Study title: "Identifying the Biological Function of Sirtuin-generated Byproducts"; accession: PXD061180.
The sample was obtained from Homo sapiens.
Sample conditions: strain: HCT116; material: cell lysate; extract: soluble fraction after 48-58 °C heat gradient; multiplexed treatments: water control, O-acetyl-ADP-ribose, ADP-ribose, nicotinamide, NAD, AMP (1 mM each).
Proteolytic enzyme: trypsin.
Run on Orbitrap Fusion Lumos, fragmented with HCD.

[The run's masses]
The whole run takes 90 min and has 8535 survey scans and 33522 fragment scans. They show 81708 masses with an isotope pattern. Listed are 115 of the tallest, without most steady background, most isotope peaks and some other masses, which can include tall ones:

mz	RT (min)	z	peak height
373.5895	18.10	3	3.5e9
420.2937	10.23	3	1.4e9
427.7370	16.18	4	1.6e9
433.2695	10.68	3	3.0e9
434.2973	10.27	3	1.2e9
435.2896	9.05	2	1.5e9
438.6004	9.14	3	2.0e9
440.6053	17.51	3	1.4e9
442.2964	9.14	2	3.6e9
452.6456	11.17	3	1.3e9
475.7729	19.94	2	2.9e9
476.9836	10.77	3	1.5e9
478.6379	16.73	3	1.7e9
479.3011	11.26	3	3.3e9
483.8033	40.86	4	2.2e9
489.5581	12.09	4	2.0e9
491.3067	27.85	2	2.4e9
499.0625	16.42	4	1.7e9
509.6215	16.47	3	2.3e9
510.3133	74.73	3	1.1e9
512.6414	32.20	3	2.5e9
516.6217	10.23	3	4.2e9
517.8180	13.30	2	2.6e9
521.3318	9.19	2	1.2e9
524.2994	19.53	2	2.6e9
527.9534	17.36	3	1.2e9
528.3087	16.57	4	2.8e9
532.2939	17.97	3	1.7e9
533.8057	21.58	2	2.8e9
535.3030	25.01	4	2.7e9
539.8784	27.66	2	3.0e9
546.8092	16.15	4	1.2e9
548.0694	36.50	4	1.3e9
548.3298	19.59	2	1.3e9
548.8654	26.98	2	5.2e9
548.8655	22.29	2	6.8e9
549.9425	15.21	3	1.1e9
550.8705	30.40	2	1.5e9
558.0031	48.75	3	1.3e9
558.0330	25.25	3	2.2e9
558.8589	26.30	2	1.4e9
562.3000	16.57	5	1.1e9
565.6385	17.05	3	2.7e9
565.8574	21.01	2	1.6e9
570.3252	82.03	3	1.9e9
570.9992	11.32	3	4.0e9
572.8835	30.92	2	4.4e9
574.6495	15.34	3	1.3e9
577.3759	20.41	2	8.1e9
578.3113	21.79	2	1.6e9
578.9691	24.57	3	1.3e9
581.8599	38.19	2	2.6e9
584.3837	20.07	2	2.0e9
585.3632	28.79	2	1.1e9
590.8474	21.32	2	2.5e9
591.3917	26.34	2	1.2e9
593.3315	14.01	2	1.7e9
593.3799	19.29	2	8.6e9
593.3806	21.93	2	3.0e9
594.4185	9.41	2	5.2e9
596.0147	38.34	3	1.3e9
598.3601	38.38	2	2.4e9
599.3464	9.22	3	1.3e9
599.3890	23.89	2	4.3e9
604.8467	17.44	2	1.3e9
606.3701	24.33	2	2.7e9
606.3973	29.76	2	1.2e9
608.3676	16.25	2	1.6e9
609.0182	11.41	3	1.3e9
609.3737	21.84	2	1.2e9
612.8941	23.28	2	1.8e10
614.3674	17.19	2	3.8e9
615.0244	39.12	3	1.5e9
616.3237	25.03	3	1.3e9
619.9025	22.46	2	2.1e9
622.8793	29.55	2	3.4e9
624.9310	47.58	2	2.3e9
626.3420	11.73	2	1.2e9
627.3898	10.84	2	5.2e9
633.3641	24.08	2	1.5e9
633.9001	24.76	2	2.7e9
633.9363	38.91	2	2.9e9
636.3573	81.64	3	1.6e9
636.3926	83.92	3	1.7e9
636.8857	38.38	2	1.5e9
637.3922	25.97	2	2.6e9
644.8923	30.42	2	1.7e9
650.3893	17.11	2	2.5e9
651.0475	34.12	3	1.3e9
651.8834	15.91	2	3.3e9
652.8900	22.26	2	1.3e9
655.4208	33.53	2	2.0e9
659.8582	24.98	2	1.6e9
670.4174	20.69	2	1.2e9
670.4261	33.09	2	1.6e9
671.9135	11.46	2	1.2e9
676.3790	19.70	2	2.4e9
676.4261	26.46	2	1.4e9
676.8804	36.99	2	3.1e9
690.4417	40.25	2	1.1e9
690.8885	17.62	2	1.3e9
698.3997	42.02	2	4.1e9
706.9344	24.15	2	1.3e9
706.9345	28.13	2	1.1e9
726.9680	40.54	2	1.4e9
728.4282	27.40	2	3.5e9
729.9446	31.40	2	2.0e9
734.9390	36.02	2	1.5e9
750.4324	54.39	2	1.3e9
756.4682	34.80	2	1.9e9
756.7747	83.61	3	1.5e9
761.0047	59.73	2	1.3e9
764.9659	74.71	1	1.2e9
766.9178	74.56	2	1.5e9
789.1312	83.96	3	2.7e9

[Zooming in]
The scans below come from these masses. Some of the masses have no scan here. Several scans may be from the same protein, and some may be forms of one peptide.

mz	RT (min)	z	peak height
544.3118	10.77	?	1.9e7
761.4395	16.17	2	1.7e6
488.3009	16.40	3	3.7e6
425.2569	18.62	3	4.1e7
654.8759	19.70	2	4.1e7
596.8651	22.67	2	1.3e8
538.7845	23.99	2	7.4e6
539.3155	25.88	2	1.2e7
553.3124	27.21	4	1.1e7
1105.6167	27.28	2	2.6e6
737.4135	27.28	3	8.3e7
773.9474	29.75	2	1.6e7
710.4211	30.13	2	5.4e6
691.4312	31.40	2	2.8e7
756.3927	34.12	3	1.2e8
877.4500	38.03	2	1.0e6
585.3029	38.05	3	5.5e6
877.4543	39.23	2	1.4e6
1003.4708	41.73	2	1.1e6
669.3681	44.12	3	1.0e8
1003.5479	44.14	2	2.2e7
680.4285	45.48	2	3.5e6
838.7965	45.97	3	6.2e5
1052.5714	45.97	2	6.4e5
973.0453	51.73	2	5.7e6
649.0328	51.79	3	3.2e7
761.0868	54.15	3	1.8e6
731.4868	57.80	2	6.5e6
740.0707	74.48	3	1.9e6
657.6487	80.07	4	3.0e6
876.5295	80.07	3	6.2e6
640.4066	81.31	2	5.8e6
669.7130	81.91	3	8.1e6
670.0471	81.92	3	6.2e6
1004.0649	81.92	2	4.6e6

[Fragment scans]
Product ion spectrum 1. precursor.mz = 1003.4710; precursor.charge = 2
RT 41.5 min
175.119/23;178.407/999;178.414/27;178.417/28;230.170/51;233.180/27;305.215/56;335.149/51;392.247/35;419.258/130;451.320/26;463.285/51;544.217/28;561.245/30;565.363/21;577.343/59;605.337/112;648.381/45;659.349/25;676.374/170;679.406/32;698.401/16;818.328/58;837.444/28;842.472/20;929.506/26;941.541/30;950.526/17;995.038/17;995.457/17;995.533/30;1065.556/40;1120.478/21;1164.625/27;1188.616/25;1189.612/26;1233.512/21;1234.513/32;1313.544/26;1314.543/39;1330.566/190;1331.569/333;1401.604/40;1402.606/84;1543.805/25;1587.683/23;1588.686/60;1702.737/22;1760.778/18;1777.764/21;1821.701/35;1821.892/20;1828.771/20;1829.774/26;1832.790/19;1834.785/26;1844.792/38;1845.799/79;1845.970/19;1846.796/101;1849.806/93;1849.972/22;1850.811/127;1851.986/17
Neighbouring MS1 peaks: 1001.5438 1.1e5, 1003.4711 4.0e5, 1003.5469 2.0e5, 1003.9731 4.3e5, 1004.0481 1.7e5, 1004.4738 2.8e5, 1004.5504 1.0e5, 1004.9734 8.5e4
Ions assigned:
| m/z | ion |
|---|---|
| 175.12 | y1 |
| 305.22 | tag ion |
| 335.15 | y2 |
| 419.26 | b1 |
| 544.22 | y4-NH3 |
| 561.25 | y4 |
| 577.34 | a2 |
| 605.34 | b2 |
| 648.38 | a3 |
| 659.35 | b3-NH3 |
| 676.37 | b3 |
| 818.33 | y6 |
| 1188.62 | b9 |
| 1189.61 | b9 iso1 |
| 1233.51 | y11 |
| 1313.54 | y12-NH3 |
| 1314.54 | y12-NH3 iso1 |
| 1330.57 | y12 |
| 1401.60 | y13 |
| 1587.68 | y14 |
ID: (tmtpro)-NWAPGGGPFPC(cam)PEC(cam)R
Confidence: near certain
Other possibilities: none
Protein: E3 ubiquitin-protein ligase TRIM4 (TRIM4, Q9C037)

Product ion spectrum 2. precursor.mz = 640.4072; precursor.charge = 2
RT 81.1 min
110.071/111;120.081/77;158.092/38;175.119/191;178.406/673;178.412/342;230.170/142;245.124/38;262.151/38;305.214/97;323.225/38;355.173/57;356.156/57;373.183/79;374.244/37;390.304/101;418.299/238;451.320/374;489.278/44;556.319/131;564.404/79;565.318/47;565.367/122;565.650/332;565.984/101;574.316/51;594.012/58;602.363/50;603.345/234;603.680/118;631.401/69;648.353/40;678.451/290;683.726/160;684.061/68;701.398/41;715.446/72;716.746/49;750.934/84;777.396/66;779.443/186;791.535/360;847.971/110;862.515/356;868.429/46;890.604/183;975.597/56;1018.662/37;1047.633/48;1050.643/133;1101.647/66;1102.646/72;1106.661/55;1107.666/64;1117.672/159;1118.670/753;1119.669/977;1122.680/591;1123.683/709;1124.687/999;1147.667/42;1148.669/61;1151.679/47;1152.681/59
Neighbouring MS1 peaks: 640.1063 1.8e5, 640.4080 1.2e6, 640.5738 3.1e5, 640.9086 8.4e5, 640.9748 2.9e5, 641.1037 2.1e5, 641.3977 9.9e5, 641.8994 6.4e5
Ions assigned:
| m/z | ion |
|---|---|
| 120.08 | imm. F |
| 158.09 | y1-NH3 |
| 175.12 | y1 |
| 245.12 | y2-NH3 |
| 262.15 | y2 |
| 305.21 | tag ion |
| 373.18 | y3-NH3 |
| 374.24 | internal FLL |
| 390.30 | a1 |
| 418.30 | b1 |
| 489.28 | y4 |
| 565.37 | b2 |
| 602.36 | y5 |
| 631.40 | precursor-H2O++ |
| 678.45 | b3 |
| 715.45 | y6 |
| 791.54 | b4 |
| 862.52 | y7 |
| 890.60 | b5 |
| 1018.66 | b6 |
ID: (tmtpro)-IFLLVQSR
Confidence: near certain
Other possibilities: none
Protein: Keratinocyte-associated transmembrane protein 2 (KCT2, Q8NC54) (or a close relative)

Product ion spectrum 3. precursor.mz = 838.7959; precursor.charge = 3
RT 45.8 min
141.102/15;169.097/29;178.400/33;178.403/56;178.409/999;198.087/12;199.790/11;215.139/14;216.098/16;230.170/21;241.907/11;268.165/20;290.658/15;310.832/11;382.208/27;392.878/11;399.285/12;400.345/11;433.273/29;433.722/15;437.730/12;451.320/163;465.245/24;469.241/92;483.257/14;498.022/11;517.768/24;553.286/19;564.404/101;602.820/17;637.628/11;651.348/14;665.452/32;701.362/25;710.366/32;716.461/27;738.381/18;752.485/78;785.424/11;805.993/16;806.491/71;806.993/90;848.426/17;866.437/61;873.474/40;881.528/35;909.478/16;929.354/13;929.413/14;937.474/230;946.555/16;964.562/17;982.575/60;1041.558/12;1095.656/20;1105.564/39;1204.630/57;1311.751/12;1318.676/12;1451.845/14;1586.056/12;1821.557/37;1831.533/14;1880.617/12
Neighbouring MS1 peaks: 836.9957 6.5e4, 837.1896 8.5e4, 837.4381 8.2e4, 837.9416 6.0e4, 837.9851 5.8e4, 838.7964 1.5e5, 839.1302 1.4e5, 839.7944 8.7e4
Ions assigned:
| m/z | ion |
|---|---|
| 268.17 | internal PAV |
| 382.21 | internal PAVN |
| 433.27 | b1 |
| 451.32 | y1 |
| 483.26 | internal PAVNT |
| 564.40 | y2 |
| 651.35 | b3 |
| 665.45 | y3 |
| 738.38 | b4 |
| 752.49 | y4 |
| 848.43 | b5-H2O |
| 866.44 | b5 |
| 873.47 | b6-CH4SO |
| 881.53 | y5 |
| 909.48 | a6 |
| 937.47 | b6 |
| 964.56 | y6-H2O |
| 982.58 | y6 |
| 1041.56 | y17++ |
| 1095.66 | y7 |
| 1105.56 | b8 |
| 1204.63 | b9 |
| 1318.68 | b10 |
ID: (tmtpro)-QM(ox)ASQAPAVNTLTESTLK(tmtpro)
Confidence: near certain
Other possibilities: none
Protein: Nuclear pore complex protein Nup214 (NUP214, P35658)

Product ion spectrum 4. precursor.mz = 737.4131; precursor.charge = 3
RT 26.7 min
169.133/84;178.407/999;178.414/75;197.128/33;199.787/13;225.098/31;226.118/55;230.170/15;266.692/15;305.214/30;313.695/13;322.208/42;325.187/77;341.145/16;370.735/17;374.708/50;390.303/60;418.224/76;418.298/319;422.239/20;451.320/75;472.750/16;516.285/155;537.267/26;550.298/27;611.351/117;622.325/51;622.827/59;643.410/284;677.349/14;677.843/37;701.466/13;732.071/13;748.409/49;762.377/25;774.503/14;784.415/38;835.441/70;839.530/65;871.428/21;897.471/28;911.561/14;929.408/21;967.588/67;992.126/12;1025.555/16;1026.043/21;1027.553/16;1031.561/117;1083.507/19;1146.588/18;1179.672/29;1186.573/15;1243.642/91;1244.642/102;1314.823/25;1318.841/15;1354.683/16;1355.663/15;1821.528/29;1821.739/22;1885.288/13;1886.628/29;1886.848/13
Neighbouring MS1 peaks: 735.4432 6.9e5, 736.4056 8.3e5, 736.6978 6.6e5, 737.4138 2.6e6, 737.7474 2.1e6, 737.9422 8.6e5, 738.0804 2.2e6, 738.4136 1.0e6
Ions assigned:
| m/z | ion |
|---|---|
| 169.13 | internal PV-CO |
| 197.13 | internal PV |
| 225.10 | internal SH |
| 226.12 | internal PQ |
| 305.21 | tag ion |
| 325.19 | internal QPV |
| 341.15 | internal QPD |
| 374.71 | y3++ |
| 390.30 | a1 |
| 418.22 | y4++ |
| 418.30 | b1 |
| 422.24 | internal PQPV |
| 451.32 | y1 |
| 516.29 | y6++ |
| 537.27 | internal PVQPD |
| 550.30 | internal PQPVQ |
| 611.35 | y2 |
| 622.33 | y8++ |
| 622.83 | y8++ iso1 |
| 643.41 | b3 |
| 677.35 | y9-H2O++ |
| 677.84 | y9-NH3++ |
| 748.41 | y3 |
| 784.42 | y11++ |
| 835.44 | y4 |
| 839.53 | b5 |
| 967.59 | b6 |
| 1031.56 | y6 |
| 1146.59 | y7 |
| 1179.67 | b8 |
| 1243.64 | y8 |
| 1244.64 | y8 iso1 |
| 1354.68 | y9-NH3 |
ID: (tmtpro)-LPQPVQPDPVSHC(cam)K(tmtpro)
Confidence: near certain
Other possibilities: none
Protein: Integrin beta-1 (ITGB1, P05556)

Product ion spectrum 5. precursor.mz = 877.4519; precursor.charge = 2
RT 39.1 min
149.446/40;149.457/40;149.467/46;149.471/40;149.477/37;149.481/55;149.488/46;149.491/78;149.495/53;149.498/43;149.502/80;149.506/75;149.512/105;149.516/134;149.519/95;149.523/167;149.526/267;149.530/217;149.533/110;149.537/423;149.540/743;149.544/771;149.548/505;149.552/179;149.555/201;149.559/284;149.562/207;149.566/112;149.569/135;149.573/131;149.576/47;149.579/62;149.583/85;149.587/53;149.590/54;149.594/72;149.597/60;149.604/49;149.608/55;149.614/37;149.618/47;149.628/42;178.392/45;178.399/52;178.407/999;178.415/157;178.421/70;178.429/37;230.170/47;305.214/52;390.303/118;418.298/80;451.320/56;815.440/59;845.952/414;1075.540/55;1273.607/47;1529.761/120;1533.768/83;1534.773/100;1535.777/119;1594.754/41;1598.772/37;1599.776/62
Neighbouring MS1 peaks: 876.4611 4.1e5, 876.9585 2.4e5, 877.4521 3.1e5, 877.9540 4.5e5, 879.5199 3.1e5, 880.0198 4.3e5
Ions assigned:
| m/z | ion |
|---|---|
| 305.21 | tag ion |
| 390.30 | a1 |
| 418.30 | b1 |
| 451.32 | y1 |
| 815.44 | y4 |
ID: (tmtpro)-IM(ox)DC(cam)VGC(cam)FK(tmtpro)
Confidence: very likely
Other possibilities: none
Protein: ERO1-like protein alpha (ERO1A, Q96HE7)

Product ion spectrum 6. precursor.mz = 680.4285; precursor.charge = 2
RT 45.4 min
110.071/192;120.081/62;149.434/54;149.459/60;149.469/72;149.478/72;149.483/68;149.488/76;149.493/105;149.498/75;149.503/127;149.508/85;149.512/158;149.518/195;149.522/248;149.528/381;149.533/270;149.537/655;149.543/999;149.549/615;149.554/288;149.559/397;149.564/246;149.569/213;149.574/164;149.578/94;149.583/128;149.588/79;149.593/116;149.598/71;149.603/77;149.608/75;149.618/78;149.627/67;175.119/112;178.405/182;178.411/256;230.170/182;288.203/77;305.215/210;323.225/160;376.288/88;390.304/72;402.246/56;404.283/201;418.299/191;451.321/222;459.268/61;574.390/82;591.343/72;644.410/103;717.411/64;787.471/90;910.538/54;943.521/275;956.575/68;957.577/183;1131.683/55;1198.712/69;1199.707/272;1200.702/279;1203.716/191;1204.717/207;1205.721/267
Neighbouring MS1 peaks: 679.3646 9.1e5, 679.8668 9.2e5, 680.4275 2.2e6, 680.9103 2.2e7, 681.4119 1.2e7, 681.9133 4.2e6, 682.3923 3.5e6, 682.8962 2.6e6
Ions assigned:
| m/z | ion |
|---|---|
| 120.08 | imm. F |
| 305.22 | tag ion |
| 376.29 | a1 |
| 404.28 | b1 |
| 451.32 | y1 |
| 574.39 | b3 |
| 956.58 | y6 |
ID: (tmtpro)-VGLSTFK(tmtpro)
Confidence: likely
Other possibilities: none
Protein: WD repeat-containing protein 44 (WDR44, Q5JSH3), if the peptide is right

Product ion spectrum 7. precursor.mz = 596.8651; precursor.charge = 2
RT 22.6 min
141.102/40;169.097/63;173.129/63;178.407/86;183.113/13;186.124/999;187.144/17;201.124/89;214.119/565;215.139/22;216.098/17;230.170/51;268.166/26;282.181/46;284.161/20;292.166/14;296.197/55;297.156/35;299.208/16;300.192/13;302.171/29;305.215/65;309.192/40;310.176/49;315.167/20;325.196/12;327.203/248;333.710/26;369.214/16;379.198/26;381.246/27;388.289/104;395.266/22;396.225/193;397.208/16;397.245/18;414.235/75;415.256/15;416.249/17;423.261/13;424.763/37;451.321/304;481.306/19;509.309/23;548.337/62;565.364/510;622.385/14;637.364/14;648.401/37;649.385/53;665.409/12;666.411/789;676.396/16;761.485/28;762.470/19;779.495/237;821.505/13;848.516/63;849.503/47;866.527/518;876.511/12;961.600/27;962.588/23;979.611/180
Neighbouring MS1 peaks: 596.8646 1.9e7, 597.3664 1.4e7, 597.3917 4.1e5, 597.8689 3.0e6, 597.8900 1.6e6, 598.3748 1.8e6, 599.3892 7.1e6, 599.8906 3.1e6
Ions assigned:
| m/z | ion |
|---|---|
| 173.13 | internal LS-CO |
| 183.11 | internal LS-H2O |
| 186.12 | a2 |
| 187.14 | internal LT-CO |
| 201.12 | internal LS |
| 214.12 | b2 |
| 215.14 | internal LT |
| 216.10 | internal TN |
| 282.18 | internal VLS-H2O |
| 284.16 | internal SLT-H2O |
| 299.21 | a3 |
| 300.19 | internal VLS |
| 302.17 | internal SLT |
| 305.22 | tag ion |
| 309.19 | b3-H2O |
| 310.18 | b3-NH3 |
| 327.20 | b3 |
| 381.25 | y4-H2O++ |
| 396.23 | b4-H2O |
| 397.21 | b4-NH3 |
| 414.24 | b4 |
| 415.26 | internal LSLT |
| 424.76 | y5-H2O++ |
| 451.32 | y1 |
| 481.31 | y6-H2O++ |
| 509.31 | b5-H2O |
| 548.34 | y2-NH3 |
| 565.36 | y2 |
| 648.40 | y3-H2O |
| 649.39 | y3-NH3 |
| 666.41 | y3 |
| 761.49 | y4-H2O |
| 762.47 | y4-NH3 |
| 779.50 | y4 |
| 848.52 | y5-H2O |
| 849.50 | y5-NH3 |
| 866.53 | y5 |
| 961.60 | y6-H2O |
| 962.59 | y6-NH3 |
| 979.61 | y6 |
ID: NVLSLTNK(tmtpro)
Confidence: near certain
Other possibilities: none
Protein: Integrin beta-1 (ITGB1, P05556)

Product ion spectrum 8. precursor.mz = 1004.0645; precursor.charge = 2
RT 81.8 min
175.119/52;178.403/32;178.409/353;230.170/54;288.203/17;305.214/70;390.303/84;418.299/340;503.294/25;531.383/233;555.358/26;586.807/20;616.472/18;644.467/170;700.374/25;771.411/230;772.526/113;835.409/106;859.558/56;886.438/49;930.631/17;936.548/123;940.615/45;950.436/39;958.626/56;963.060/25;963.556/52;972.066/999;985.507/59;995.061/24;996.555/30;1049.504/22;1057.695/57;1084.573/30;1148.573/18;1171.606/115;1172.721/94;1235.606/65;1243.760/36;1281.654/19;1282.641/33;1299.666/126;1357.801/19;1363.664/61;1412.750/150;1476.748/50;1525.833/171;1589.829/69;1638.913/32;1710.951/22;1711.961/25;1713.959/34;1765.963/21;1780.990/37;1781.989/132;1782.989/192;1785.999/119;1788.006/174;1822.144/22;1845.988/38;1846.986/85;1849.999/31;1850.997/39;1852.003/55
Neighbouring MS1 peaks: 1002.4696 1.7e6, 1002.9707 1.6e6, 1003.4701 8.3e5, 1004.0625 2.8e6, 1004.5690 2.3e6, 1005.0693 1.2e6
Ions assigned:
| m/z | ion |
|---|---|
| 175.12 | y1 |
| 288.20 | y2 |
| 305.21 | tag ion |
| 390.30 | a1 |
| 418.30 | b1 |
| 503.29 | y4 |
| 531.38 | b2 |
| 616.47 | a3 |
| 644.47 | b3 |
| 700.37 | y6-CH4SO |
| 771.41 | y7-CH4SO |
| 772.53 | b4 |
| 835.41 | y7 |
| 859.56 | b5 |
| 886.44 | y8-CH4SO |
| 930.63 | a6 |
| 940.62 | b6-H2O |
| 950.44 | y8 |
| 958.63 | b6 |
| 972.07 | precursor-CH4SO++ |
| 985.51 | y9-CH4SO |
| 995.06 | precursor-H2O++ |
| 1049.50 | y9 |
| 1057.70 | b7 |
| 1084.57 | y10-CH4SO |
| 1148.57 | y10 |
| 1171.61 | y11-CH4SO |
| 1172.72 | b8 |
| 1235.61 | y11 |
| 1243.76 | b9 |
| 1299.67 | y12-CH4SO |
| 1357.80 | b10 |
| 1363.66 | y12 |
| 1412.75 | y13-CH4SO |
| 1476.75 | y13 |
| 1525.83 | y14-CH4SO |
| 1589.83 | y14 |
ID: (tmtpro)-LLLQSVVDANM(ox)NTLR
Confidence: near certain
Other possibilities: none
Protein: Beta-mannosidase (MANBA, O00462)

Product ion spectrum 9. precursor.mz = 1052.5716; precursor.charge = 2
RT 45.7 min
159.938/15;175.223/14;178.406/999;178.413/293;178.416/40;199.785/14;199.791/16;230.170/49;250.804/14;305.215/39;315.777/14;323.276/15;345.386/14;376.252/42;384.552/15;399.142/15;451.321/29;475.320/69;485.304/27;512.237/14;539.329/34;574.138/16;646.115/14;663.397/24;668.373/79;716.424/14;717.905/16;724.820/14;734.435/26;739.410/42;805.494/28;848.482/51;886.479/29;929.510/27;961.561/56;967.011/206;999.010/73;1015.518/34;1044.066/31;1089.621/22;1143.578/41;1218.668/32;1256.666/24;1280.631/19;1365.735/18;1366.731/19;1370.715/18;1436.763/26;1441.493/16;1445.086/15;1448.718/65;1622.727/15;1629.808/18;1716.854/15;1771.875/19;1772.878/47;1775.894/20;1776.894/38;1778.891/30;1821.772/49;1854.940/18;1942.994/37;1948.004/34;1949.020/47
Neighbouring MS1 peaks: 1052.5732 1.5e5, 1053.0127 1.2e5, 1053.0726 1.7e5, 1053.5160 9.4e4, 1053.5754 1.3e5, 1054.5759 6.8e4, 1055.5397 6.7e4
Ions assigned:
| m/z | ion |
|---|---|
| 305.22 | tag ion |
| 376.25 | b1 |
| 451.32 | y1 |
| 475.32 | b2 |
| 663.40 | b4 |
| 668.37 | y3 |
| 716.42 | b5-H2O |
| 734.44 | b5 |
| 739.41 | y4 |
| 848.48 | b6 |
| 886.48 | y5 |
| 961.56 | b7 |
| 1015.52 | y6 |
| 1044.07 | precursor-NH3++ |
| 1089.62 | b8 |
| 1143.58 | y7 |
| 1218.67 | b9 |
| 1256.67 | y8 |
| 1365.74 | b10 |
| 1366.73 | b10 iso1 |
| 1370.72 | y9 |
| 1436.76 | b11 |
| 1629.81 | y12 |
ID: (tmtpro)-AVTSANIQEFAGC(cam)K(tmtpro)
Confidence: near certain
Other possibilities: none
Protein: Receptor tyrosine-protein kinase erbB-2 (ERBB2, P04626)

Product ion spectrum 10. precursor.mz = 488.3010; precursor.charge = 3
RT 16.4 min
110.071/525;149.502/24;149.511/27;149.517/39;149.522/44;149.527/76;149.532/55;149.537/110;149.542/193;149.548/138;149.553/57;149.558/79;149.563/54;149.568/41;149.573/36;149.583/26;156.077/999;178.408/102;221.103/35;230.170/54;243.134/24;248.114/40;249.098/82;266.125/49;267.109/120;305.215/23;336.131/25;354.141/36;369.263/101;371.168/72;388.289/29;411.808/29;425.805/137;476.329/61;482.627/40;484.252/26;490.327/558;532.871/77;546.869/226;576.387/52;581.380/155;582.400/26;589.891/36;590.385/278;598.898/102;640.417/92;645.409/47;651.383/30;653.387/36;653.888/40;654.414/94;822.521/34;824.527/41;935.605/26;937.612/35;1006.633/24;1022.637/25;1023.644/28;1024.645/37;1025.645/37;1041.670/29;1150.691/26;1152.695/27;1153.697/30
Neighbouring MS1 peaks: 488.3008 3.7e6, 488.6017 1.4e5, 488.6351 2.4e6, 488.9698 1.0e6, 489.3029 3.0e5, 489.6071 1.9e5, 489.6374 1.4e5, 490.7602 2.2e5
Ions assigned:
| m/z | ion |
|---|---|
| 110.07 | imm. H |
| 156.08 | y1 |
| 243.13 | internal IE |
| 266.13 | y2-H2O |
| 267.11 | y2-NH3 |
| 305.22 | tag ion |
| 354.14 | y3-NH3 |
| 369.26 | b1++ |
| 371.17 | y3 |
| 425.81 | b2++ |
| 482.63 | precursor-NH3+++ |
| 484.25 | y4 |
| 490.33 | b3++ |
| 546.87 | b4++ |
| 581.38 | b5-H2O++ |
| 590.39 | b5++ |
| 645.41 | b6-H2O++ |
| 654.41 | b6++ |
ID: (tmtpro)-K(tmtpro)IEISQH
Confidence: near certain
Other possibilities: none
Protein: Large ribosomal subunit protein eL43 (RPL37A, P61513)

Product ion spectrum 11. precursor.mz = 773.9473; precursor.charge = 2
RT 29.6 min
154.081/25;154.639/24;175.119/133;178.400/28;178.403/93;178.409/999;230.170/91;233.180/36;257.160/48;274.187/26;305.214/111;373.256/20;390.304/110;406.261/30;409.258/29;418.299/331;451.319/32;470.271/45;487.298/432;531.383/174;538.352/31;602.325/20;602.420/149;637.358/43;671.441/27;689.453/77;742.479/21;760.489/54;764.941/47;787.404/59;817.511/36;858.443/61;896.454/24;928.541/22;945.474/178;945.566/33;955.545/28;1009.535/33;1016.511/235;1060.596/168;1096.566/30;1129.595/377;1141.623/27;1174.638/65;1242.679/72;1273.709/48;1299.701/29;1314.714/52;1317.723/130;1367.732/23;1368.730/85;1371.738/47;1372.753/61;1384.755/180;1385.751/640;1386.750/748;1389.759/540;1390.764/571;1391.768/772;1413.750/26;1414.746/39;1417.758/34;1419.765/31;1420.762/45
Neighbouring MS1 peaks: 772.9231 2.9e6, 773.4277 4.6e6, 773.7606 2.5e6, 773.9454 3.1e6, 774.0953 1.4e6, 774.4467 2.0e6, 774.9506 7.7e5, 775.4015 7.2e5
Ions assigned:
| m/z | ion |
|---|---|
| 175.12 | y1 |
| 257.16 | y2-NH3 |
| 274.19 | y2 |
| 305.21 | tag ion |
| 373.26 | y3 |
| 390.30 | a1 |
| 418.30 | b1 |
| 470.27 | y4-NH3 |
| 487.30 | y4 |
| 531.38 | b2 |
| 602.33 | y5 |
| 602.42 | b3 |
| 671.44 | b4-H2O |
| 689.45 | b4 |
| 742.48 | b5-H2O |
| 760.49 | b5 |
| 764.94 | precursor-H2O++ |
| 787.40 | y7 |
| 817.51 | b6 |
| 858.44 | y8 |
| 928.54 | b7-NH3 |
| 945.47 | y9 |
| 945.57 | b7 |
| 1016.51 | y10 |
| 1060.60 | b8 |
| 1129.60 | y11 |
| 1174.64 | b9 |
| 1273.71 | b10 |
ID: (tmtpro)-LLASAGQDNVVR
Confidence: near certain
Other possibilities: none
Protein: WD repeat-containing protein 44 (WDR44, Q5JSH3)

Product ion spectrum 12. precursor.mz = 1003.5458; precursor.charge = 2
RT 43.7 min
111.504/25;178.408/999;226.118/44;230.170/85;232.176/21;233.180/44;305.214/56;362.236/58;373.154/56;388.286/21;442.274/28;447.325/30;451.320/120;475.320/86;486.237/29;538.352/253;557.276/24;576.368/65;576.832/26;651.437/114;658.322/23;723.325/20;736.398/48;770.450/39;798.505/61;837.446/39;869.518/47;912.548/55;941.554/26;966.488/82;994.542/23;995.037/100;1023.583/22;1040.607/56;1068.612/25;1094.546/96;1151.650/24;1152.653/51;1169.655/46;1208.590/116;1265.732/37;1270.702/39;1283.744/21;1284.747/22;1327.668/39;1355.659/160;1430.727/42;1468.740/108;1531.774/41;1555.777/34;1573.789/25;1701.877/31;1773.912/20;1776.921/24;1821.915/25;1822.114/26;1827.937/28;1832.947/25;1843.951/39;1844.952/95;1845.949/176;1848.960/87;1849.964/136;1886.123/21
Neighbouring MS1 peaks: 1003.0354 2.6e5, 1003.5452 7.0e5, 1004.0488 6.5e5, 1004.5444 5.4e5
Ions assigned:
| m/z | ion |
|---|---|
| 305.21 | tag ion |
| 362.24 | b1 |
| 447.33 | a2 |
| 451.32 | y1 |
| 475.32 | b2 |
| 538.35 | y2 |
| 576.37 | b3 |
| 651.44 | y3 |
| 736.40 | b4 |
| 798.51 | y4 |
| 837.45 | b5 |
| 912.55 | y5 |
| 966.49 | b6 |
| 994.54 | precursor-H2O++ |
| 995.04 | precursor-NH3++ |
| 1023.58 | y6-NH3 |
| 1040.61 | y6 |
| 1094.55 | b7 |
| 1169.66 | y7 |
| 1208.59 | b8 |
| 1270.70 | y8 |
| 1327.67 | a9 |
| 1355.66 | b9 |
| 1430.73 | y9 |
| 1468.74 | b10 |
| 1531.77 | y10 |
| 1555.78 | b11 |
ID: (tmtpro)-GLTC(cam)TEQNFISK(tmtpro)
Confidence: near certain
Other possibilities: none
Protein: S-formylglutathione hydrolase (ESD, P10768)

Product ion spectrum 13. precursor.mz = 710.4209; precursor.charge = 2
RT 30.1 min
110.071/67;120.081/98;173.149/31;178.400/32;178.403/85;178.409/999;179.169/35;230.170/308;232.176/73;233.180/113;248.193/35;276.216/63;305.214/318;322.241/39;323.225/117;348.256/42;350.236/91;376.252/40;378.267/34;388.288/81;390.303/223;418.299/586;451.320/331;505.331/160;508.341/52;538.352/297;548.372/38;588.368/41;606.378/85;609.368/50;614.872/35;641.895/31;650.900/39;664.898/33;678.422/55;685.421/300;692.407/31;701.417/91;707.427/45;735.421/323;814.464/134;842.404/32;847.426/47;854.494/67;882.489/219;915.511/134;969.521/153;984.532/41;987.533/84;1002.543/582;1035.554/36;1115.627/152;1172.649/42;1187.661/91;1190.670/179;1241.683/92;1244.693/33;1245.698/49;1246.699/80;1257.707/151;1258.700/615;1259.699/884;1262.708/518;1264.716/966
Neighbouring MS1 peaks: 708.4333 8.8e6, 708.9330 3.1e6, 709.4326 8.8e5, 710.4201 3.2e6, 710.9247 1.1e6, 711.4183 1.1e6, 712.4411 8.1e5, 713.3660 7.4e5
Ions assigned:
| m/z | ion |
|---|---|
| 120.08 | imm. F |
| 305.21 | tag ion |
| 390.30 | a1 |
| 418.30 | b1 |
| 451.32 | y1 |
| 505.33 | b2 |
| 538.35 | y2 |
| 588.37 | b3-H2O |
| 606.38 | b3 |
| 685.42 | y3 |
| 701.42 | precursor-H2O++ |
| 707.43 | a4 |
| 735.42 | b4 |
| 814.46 | y4 |
| 854.49 | a5 |
| 882.49 | b5 |
| 915.51 | y5 |
| 969.52 | b6 |
| 984.53 | y6-H2O |
| 1002.54 | y6 |
ID: (tmtpro)-ISTEFSK(tmtpro)
Confidence: near certain
Other possibilities: none
Protein: E3 ubiquitin-protein ligase TRIM4 (TRIM4, Q9C037)

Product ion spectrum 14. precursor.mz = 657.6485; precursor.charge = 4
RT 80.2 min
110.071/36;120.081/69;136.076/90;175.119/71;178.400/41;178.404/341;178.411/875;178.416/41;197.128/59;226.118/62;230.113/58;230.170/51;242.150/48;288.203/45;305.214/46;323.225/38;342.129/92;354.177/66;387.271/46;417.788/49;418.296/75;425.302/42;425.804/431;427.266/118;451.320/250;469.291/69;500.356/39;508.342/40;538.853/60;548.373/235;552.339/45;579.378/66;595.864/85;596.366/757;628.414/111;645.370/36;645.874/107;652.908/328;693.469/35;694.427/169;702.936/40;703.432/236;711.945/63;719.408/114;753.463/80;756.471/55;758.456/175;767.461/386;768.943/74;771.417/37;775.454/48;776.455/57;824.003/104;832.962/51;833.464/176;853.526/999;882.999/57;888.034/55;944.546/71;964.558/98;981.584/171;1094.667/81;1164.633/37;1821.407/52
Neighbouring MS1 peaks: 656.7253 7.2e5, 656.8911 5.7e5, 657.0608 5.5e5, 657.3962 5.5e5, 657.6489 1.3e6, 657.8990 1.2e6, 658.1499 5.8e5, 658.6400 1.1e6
Ions assigned:
| m/z | ion |
|---|---|
| 175.12 | y1 |
| 226.12 | internal QP |
| 230.11 | internal TQ |
| 242.15 | internal QI |
| 288.20 | y2 |
| 305.21 | tag ion |
| 342.13 | internal PED |
| 354.18 | internal QPQ |
| 387.27 | y3 |
| 418.30 | b1 |
| 425.80 | b2++ |
| 427.27 | y7++ |
| 500.36 | y4 |
| 538.85 | b4++ |
| 596.37 | b5++ |
| 628.41 | y5 |
| 652.91 | b6++ |
| 694.43 | b7-H2O++ |
| 703.43 | b7++ |
| 756.47 | y6 |
| 758.46 | b8-H2O++ |
| 767.46 | b8++ |
| 824.00 | b9++ |
| 853.53 | y7 |
| 888.03 | b10++ |
| 964.56 | y8-NH3 |
| 981.58 | y8 |
| 1094.67 | y9 |
ID: (tmtpro)-LK(tmtpro)PEDITQIQPQQLVLR
Confidence: near certain
Other possibilities: none
Protein: Integrin beta-1 (ITGB1, P05556)

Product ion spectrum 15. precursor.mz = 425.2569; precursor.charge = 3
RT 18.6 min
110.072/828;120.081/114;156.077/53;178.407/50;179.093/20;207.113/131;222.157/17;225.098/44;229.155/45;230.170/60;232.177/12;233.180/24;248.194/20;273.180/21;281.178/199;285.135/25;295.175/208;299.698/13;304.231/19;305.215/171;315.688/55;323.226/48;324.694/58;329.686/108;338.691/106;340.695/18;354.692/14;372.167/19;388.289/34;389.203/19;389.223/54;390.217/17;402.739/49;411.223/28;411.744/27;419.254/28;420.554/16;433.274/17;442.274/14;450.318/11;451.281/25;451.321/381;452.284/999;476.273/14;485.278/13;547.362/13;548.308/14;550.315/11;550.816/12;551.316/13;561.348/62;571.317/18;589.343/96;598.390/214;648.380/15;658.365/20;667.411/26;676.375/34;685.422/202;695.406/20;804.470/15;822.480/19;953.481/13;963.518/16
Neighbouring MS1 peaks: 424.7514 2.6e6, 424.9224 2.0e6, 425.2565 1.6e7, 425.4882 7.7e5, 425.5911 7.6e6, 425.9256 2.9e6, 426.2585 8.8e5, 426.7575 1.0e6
Ions assigned: none
ID: unassigned

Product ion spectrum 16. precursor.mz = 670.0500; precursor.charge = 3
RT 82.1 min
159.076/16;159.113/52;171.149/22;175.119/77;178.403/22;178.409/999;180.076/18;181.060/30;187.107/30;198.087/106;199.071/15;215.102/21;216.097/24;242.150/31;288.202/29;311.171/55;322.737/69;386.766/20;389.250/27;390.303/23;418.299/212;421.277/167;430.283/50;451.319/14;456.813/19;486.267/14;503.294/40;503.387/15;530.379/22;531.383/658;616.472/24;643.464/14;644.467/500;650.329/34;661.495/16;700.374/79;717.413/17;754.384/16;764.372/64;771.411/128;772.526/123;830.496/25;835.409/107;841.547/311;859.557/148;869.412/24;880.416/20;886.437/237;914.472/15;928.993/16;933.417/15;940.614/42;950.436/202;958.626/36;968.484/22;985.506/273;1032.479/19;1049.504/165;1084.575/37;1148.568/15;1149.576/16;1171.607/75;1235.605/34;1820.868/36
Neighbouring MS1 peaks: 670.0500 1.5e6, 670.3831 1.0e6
Ions assigned:
| m/z | ion |
|---|---|
| 159.11 | internal SV-CO |
| 175.12 | y1 |
| 187.11 | internal SV |
| 198.09 | internal QS-H2O |
| 215.10 | internal VD |
| 216.10 | internal QS |
| 242.15 | internal LQ |
| 288.20 | y2 |
| 389.25 | y3 |
| 390.30 | a1 |
| 418.30 | b1 |
| 486.27 | y4-NH3 |
| 503.29 | y4 |
| 503.39 | a2 |
| 531.38 | b2 |
| 616.47 | a3 |
| 644.47 | b3 |
| 650.33 | y5 |
| 700.37 | y6-CH4SO |
| 764.37 | y6 |
| 771.41 | y7-CH4SO |
| 772.53 | b4 |
| 835.41 | y7 |
| 841.55 | b5-H2O |
| 859.56 | b5 |
| 886.44 | y8-CH4SO |
| 933.42 | y8-NH3 |
| 940.61 | b6-H2O |
| 950.44 | y8 |
| 958.63 | b6 |
| 985.51 | y9-CH4SO |
| 1032.48 | y9-NH3 |
| 1049.50 | y9 |
| 1084.58 | y10-CH4SO |
| 1148.57 | y10 |
| 1149.58 | y10 iso1 |
| 1171.61 | y11-CH4SO |
| 1235.61 | y11 |
ID: (tmtpro)-LLLQSVVDANM(ox)NTLR isolated at M+1
Confidence: near certain
Other possibilities: none
Protein: Beta-mannosidase (MANBA, O00462)

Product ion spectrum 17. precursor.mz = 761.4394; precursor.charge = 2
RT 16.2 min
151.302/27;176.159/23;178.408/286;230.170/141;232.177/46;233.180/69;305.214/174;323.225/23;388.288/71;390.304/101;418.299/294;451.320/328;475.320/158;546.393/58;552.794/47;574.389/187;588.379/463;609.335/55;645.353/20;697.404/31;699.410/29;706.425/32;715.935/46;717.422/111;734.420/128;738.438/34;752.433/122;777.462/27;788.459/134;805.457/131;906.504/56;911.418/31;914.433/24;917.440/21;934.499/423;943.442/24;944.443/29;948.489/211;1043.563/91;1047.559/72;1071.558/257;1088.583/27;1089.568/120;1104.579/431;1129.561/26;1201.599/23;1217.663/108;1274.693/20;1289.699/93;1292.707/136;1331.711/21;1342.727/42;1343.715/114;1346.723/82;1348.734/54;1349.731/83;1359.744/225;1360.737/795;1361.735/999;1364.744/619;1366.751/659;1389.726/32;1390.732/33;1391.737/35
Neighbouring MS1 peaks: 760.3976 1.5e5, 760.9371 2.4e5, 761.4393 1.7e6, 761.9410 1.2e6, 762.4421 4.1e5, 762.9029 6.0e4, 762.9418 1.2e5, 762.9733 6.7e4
Ions assigned:
| m/z | ion |
|---|---|
| 305.21 | tag ion |
| 390.30 | a1 |
| 418.30 | b1 |
| 451.32 | y1 |
| 475.32 | b2 |
| 546.39 | a3 |
| 552.79 | y7++ |
| 574.39 | b3 |
| 588.38 | y2 |
| 699.41 | y3-H2O |
| 706.43 | a4 |
| 717.42 | y3 |
| 734.42 | b4 |
| 752.43 | precursor-H2O++ |
| 777.46 | a5 |
| 788.46 | y4 |
| 805.46 | b5 |
| 906.50 | a6 |
| 934.50 | b6 |
| 948.49 | y5 |
| 1043.56 | a7 |
| 1047.56 | y6 |
| 1071.56 | b7 |
| 1104.58 | y7 |
ID: (tmtpro)-LGVC(cam)AEHK(tmtpro)
Confidence: near certain
Other possibilities: none
Protein: Integrin beta-1 (ITGB1, P05556)

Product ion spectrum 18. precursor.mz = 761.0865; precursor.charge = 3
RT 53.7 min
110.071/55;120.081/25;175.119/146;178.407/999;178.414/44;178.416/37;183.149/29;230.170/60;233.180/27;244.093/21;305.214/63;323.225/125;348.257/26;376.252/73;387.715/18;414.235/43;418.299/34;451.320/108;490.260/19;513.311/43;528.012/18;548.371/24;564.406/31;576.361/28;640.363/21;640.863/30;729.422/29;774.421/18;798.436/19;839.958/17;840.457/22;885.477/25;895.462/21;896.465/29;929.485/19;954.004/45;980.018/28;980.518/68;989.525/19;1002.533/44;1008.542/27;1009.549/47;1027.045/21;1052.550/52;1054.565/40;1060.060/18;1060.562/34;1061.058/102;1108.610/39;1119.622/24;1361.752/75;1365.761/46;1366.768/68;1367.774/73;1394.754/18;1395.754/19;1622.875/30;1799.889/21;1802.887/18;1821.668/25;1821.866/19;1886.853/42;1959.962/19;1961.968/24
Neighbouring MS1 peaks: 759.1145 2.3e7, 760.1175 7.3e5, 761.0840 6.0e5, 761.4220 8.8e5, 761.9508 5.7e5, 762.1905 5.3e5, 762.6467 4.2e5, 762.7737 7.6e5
Ions assigned: none
ID: no peptide assigned

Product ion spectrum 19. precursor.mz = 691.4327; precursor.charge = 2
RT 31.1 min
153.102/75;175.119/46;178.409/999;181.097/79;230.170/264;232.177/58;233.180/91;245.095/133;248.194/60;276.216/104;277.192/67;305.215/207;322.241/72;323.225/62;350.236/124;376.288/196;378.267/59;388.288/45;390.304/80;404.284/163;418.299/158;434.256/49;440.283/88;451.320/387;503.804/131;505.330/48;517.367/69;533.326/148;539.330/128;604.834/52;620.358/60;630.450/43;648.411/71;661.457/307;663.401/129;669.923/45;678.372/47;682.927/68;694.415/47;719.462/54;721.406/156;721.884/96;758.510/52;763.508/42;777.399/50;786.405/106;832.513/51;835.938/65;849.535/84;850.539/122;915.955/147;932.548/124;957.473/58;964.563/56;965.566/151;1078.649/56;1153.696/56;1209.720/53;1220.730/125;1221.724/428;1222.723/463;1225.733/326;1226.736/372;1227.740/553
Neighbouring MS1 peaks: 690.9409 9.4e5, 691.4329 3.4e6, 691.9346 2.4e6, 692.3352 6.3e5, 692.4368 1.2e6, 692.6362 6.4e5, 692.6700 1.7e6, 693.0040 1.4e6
Ions assigned:
| m/z | ion |
|---|---|
| 305.22 | tag ion |
| 390.30 | a1 |
| 418.30 | b1 |
| 451.32 | y1 |
| 505.33 | a2 |
| 533.33 | b2 |
| 620.36 | b3 |
| 661.46 | y3 |
| 721.41 | b4 |
| 832.51 | y5-NH3 |
| 849.54 | y5 |
| 964.56 | y6 |
ID: (tmtpro)-LDSTPLK(tmtpro)
Confidence: very likely
Other possibilities: none
Protein: Katanin p60 ATPase-containing subunit A1 (KATNA1, O75449)

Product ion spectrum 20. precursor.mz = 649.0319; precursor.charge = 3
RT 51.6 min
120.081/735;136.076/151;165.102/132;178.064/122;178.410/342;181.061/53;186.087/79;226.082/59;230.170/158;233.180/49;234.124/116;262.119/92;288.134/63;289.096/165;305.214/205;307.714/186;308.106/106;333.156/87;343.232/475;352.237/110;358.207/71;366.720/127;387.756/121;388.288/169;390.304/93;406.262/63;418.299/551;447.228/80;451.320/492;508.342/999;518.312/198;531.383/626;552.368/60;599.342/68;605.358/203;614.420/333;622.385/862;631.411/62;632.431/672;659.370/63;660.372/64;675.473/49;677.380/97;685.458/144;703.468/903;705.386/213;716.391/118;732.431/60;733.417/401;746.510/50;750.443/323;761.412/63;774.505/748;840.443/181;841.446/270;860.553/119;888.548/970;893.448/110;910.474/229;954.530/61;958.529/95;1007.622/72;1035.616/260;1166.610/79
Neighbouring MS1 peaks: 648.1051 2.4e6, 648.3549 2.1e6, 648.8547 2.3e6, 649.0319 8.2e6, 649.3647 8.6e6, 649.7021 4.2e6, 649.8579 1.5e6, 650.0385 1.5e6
Ions assigned:
| m/z | ion |
|---|---|
| 120.08 | imm. F |
| 186.09 | internal AN |
| 234.12 | internal NF-CO |
| 262.12 | internal NF |
| 289.10 | internal C(cam)Q |
| 305.21 | tag ion |
| 308.11 | internal FC(cam) |
| 333.16 | internal ANF |
| 390.30 | a1 |
| 418.30 | b1 |
| 447.23 | y5-NH3++ |
| 451.32 | y1 |
| 508.34 | y2 |
| 531.38 | b2 |
| 605.36 | y3-NH3 |
| 614.42 | b3-H2O |
| 622.39 | y3 |
| 632.43 | b3 |
| 675.47 | a4 |
| 685.46 | b4-H2O |
| 703.47 | b4 |
| 732.43 | y4-H2O |
| 733.42 | y4-NH3 |
| 746.51 | a5 |
| 750.44 | y4 |
| 774.51 | b5 |
| 860.55 | a6 |
| 888.55 | b6 |
| 893.45 | y5-NH3 |
| 910.47 | y5 |
| 1007.62 | a7 |
| 1035.62 | b7 |
ID: (tmtpro)-LITAANFC(cam)QNGK(tmtpro)
Confidence: near certain
Other possibilities: none
Protein: WD repeat-containing protein 44 (WDR44, Q5JSH3)

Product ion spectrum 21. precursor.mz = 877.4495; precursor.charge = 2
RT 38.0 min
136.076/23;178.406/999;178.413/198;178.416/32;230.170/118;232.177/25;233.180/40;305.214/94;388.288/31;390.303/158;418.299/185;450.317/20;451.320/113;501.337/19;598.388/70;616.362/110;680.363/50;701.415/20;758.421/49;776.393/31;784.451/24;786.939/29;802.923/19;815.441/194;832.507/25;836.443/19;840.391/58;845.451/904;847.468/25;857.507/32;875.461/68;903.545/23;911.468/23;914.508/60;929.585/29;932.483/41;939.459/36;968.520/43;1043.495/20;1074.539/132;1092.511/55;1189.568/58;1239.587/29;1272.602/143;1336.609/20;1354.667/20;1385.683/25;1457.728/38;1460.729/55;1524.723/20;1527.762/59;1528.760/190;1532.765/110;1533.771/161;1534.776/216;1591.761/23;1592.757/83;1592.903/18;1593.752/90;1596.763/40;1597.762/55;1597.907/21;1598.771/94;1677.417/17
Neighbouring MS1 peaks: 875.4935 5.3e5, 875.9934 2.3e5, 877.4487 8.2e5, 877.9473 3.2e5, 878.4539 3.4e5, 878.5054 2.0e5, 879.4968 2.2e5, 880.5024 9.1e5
The same precursor as scan 5. The peaks in common include scan 5's b1, y1 and y4.
Ions assigned:
| m/z | ion |
|---|---|
| 305.21 | tag ion |
| 390.30 | a1 |
| 418.30 | b1 |
| 451.32 | y1 |
| 501.34 | b2-CH4SO |
| 598.39 | y2 |
| 616.36 | b3-CH4SO |
| 680.36 | b3 |
| 758.42 | y3 |
| 776.39 | b4-CH4SO |
| 815.44 | y4 |
| 840.39 | b4 |
| 845.45 | precursor-CH4SO++ |
| 875.46 | b5-CH4SO |
| 911.47 | a5 |
| 914.51 | y5 |
| 932.48 | b6-CH4SO |
| 939.46 | b5 |
| 1074.54 | y6 |
| 1092.51 | b7-CH4SO |
| 1189.57 | y7 |
| 1239.59 | b8-CH4SO |
| 1272.60 | y8-CH4SO |
| 1336.61 | y8 |
ID: (tmtpro)-IM(ox)DC(cam)VGC(cam)FK(tmtpro)
Confidence: near certain
Other possibilities: none
Protein: ERO1-like protein alpha (ERO1A, Q96HE7)

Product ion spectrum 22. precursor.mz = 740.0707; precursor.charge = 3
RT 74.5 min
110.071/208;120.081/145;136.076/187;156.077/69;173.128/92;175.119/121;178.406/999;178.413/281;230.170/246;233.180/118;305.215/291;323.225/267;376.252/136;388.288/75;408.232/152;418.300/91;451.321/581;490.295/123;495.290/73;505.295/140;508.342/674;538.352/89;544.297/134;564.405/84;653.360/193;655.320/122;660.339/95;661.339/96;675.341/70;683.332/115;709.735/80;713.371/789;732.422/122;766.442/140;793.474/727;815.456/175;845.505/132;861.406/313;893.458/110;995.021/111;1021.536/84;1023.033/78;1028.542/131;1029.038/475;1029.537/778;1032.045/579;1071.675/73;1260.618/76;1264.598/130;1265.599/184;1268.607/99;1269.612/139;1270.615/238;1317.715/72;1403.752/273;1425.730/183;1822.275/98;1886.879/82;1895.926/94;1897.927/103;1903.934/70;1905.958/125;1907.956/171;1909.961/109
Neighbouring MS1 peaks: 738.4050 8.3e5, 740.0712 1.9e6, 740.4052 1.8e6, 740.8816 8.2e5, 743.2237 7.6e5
Ions assigned:
| m/z | ion |
|---|---|
| 305.22 | tag ion |
| 376.25 | b1 |
| 451.32 | y1 |
| 505.30 | b2 |
| 538.35 | y2 |
| 732.42 | b4 |
| 793.47 | y5 |
| 845.51 | b5 |
| 1071.68 | b7 |
| 1260.62 | y9 |
| 1425.73 | b10 |
ID: (tmtpro)-AEINILLC(cam)GDPGTSK(tmtpro) + a sodium ion in place of a proton (+21.982 Da) (site open)
Confidence: very likely
Other possibilities: none
Protein: DNA replication licensing factor MCM4 (MCM4, P33991)

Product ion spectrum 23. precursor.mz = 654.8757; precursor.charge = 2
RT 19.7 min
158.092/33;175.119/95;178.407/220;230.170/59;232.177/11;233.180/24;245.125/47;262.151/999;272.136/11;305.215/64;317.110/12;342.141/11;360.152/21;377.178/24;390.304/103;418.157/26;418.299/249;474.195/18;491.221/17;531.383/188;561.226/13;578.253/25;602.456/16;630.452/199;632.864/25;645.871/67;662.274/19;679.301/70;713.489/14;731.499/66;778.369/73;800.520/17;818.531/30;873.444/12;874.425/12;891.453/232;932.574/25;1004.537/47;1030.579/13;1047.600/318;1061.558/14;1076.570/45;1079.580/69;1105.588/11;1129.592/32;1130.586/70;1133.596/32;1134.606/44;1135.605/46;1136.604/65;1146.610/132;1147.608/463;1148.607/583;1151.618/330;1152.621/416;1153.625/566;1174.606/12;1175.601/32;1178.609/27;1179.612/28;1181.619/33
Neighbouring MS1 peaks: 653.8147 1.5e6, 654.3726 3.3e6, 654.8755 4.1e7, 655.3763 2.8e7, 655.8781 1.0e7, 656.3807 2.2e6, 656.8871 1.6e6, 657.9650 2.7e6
Ions assigned:
| m/z | ion |
|---|---|
| 158.09 | y1-NH3 |
| 175.12 | y1 |
| 245.13 | y2-NH3 |
| 262.15 | y2 |
| 305.22 | tag ion |
| 317.11 | internal SND |
| 360.15 | y3-NH3 |
| 377.18 | y3 |
| 390.30 | a1 |
| 418.16 | internal TSND |
| 418.30 | b1 |
| 474.20 | y4-NH3 |
| 491.22 | y4 |
| 531.38 | b2 |
| 561.23 | y5-NH3 |
| 578.25 | y5 |
| 602.46 | a3 |
| 630.45 | b3 |
| 645.87 | precursor-H2O++ |
| 662.27 | y6-NH3 |
| 679.30 | y6 |
| 713.49 | b4-H2O |
| 731.50 | b4 |
| 778.37 | y7 |
| 800.52 | b5-H2O |
| 818.53 | b5 |
| 873.44 | y8-H2O |
| 874.43 | y8-NH3 |
| 891.45 | y8 |
| 932.57 | b6 |
| 1030.58 | b7-NH3 |
| 1047.60 | b7 |
ID: (tmtpro)-ILVTSNDSR
Confidence: near certain
Other possibilities: none
Protein: WD repeat-containing protein 44 (WDR44, Q5JSH3)

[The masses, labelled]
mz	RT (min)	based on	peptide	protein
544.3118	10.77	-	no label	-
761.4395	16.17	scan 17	(tmtpro)-LGVC(cam)AEHK(tmtpro)	ITGB1
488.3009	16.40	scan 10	(tmtpro)-K(tmtpro)IEISQH	RPL37A
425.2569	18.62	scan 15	no label	-
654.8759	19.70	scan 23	(tmtpro)-ILVTSNDSR	WDR44
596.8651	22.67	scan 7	NVLSLTNK(tmtpro)	ITGB1
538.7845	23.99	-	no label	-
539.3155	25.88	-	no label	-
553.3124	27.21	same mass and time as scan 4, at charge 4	(tmtpro)-LPQPVQPDPVSHC(cam)K(tmtpro)	ITGB1
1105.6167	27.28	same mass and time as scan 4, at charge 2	(tmtpro)-LPQPVQPDPVSHC(cam)K(tmtpro)	ITGB1
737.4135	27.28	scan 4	(tmtpro)-LPQPVQPDPVSHC(cam)K(tmtpro)	ITGB1
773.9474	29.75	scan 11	(tmtpro)-LLASAGQDNVVR	WDR44
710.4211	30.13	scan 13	(tmtpro)-ISTEFSK(tmtpro)	TRIM4
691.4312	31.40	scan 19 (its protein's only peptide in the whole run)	(tmtpro)-LDSTPLK(tmtpro)	KATNA1 (rests on one peptide)
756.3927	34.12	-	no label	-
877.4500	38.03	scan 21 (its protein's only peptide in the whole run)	(tmtpro)-IM(ox)DC(cam)VGC(cam)FK(tmtpro)	ERO1A (rests on one peptide)
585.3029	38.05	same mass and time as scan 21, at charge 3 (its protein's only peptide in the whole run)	(tmtpro)-IM(ox)DC(cam)VGC(cam)FK(tmtpro)	ERO1A (rests on one peptide)
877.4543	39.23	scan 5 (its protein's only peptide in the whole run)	(tmtpro)-IM(ox)DC(cam)VGC(cam)FK(tmtpro)	ERO1A (rests on one peptide)
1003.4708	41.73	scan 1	(tmtpro)-NWAPGGGPFPC(cam)PEC(cam)R	TRIM4
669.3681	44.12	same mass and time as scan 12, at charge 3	(tmtpro)-GLTC(cam)TEQNFISK(tmtpro)	ESD
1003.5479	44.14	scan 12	(tmtpro)-GLTC(cam)TEQNFISK(tmtpro)	ESD
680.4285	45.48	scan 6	(tmtpro)-VGLSTFK(tmtpro) (uncertain)	WDR44, if the peptide is right
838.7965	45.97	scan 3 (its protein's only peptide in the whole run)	(tmtpro)-QM(ox)ASQAPAVNTLTESTLK(tmtpro)	NUP214 (rests on one peptide)
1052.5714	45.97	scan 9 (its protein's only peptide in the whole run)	(tmtpro)-AVTSANIQEFAGC(cam)K(tmtpro)	ERBB2 (rests on one peptide)
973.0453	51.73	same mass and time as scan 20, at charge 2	(tmtpro)-LITAANFC(cam)QNGK(tmtpro)	WDR44
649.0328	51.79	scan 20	(tmtpro)-LITAANFC(cam)QNGK(tmtpro)	WDR44
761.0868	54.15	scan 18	no label	-
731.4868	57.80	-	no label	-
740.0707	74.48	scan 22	(tmtpro)-AEINILLC(cam)GDPGTSK(tmtpro) and a sodium ion in place of a proton (+21.982 Da), position not fixed by the fragments	MCM4
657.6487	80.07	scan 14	(tmtpro)-LK(tmtpro)PEDITQIQPQQLVLR	ITGB1
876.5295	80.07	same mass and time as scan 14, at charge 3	(tmtpro)-LK(tmtpro)PEDITQIQPQQLVLR	ITGB1
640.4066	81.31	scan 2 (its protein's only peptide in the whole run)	(tmtpro)-IFLLVQSR	KCT2 (or a close relative) (rests on one peptide)
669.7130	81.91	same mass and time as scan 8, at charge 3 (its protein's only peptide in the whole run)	(tmtpro)-LLLQSVVDANM(ox)NTLR	MANBA (rests on one peptide)
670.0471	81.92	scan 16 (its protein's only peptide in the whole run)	(tmtpro)-LLLQSVVDANM(ox)NTLR isolated at M+1	MANBA (rests on one peptide)
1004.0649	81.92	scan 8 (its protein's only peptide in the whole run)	(tmtpro)-LLLQSVVDANM(ox)NTLR	MANBA (rests on one peptide)

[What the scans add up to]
- Scans 1 and 13: 2 peptides of E3 ubiquitin-protein ligase TRIM4 (TRIM4, Q9C037). These scans cover residues 39-53 and 199-205 of its 500 residues.
- Scans 4, 7, 14 and 17: 4 peptides of Integrin beta-1 (ITGB1, P05556). These scans cover residues 106-122, 221-228, 637-644 and 679-692 of its 798 residues.
- Scans 11, 20 and 23: 3 peptides of WD repeat-containing protein 44 (WDR44, Q5JSH3). These scans cover residues 525-536, 694-705 and 757-765 of its 913 residues. Scan 6 may belong here too.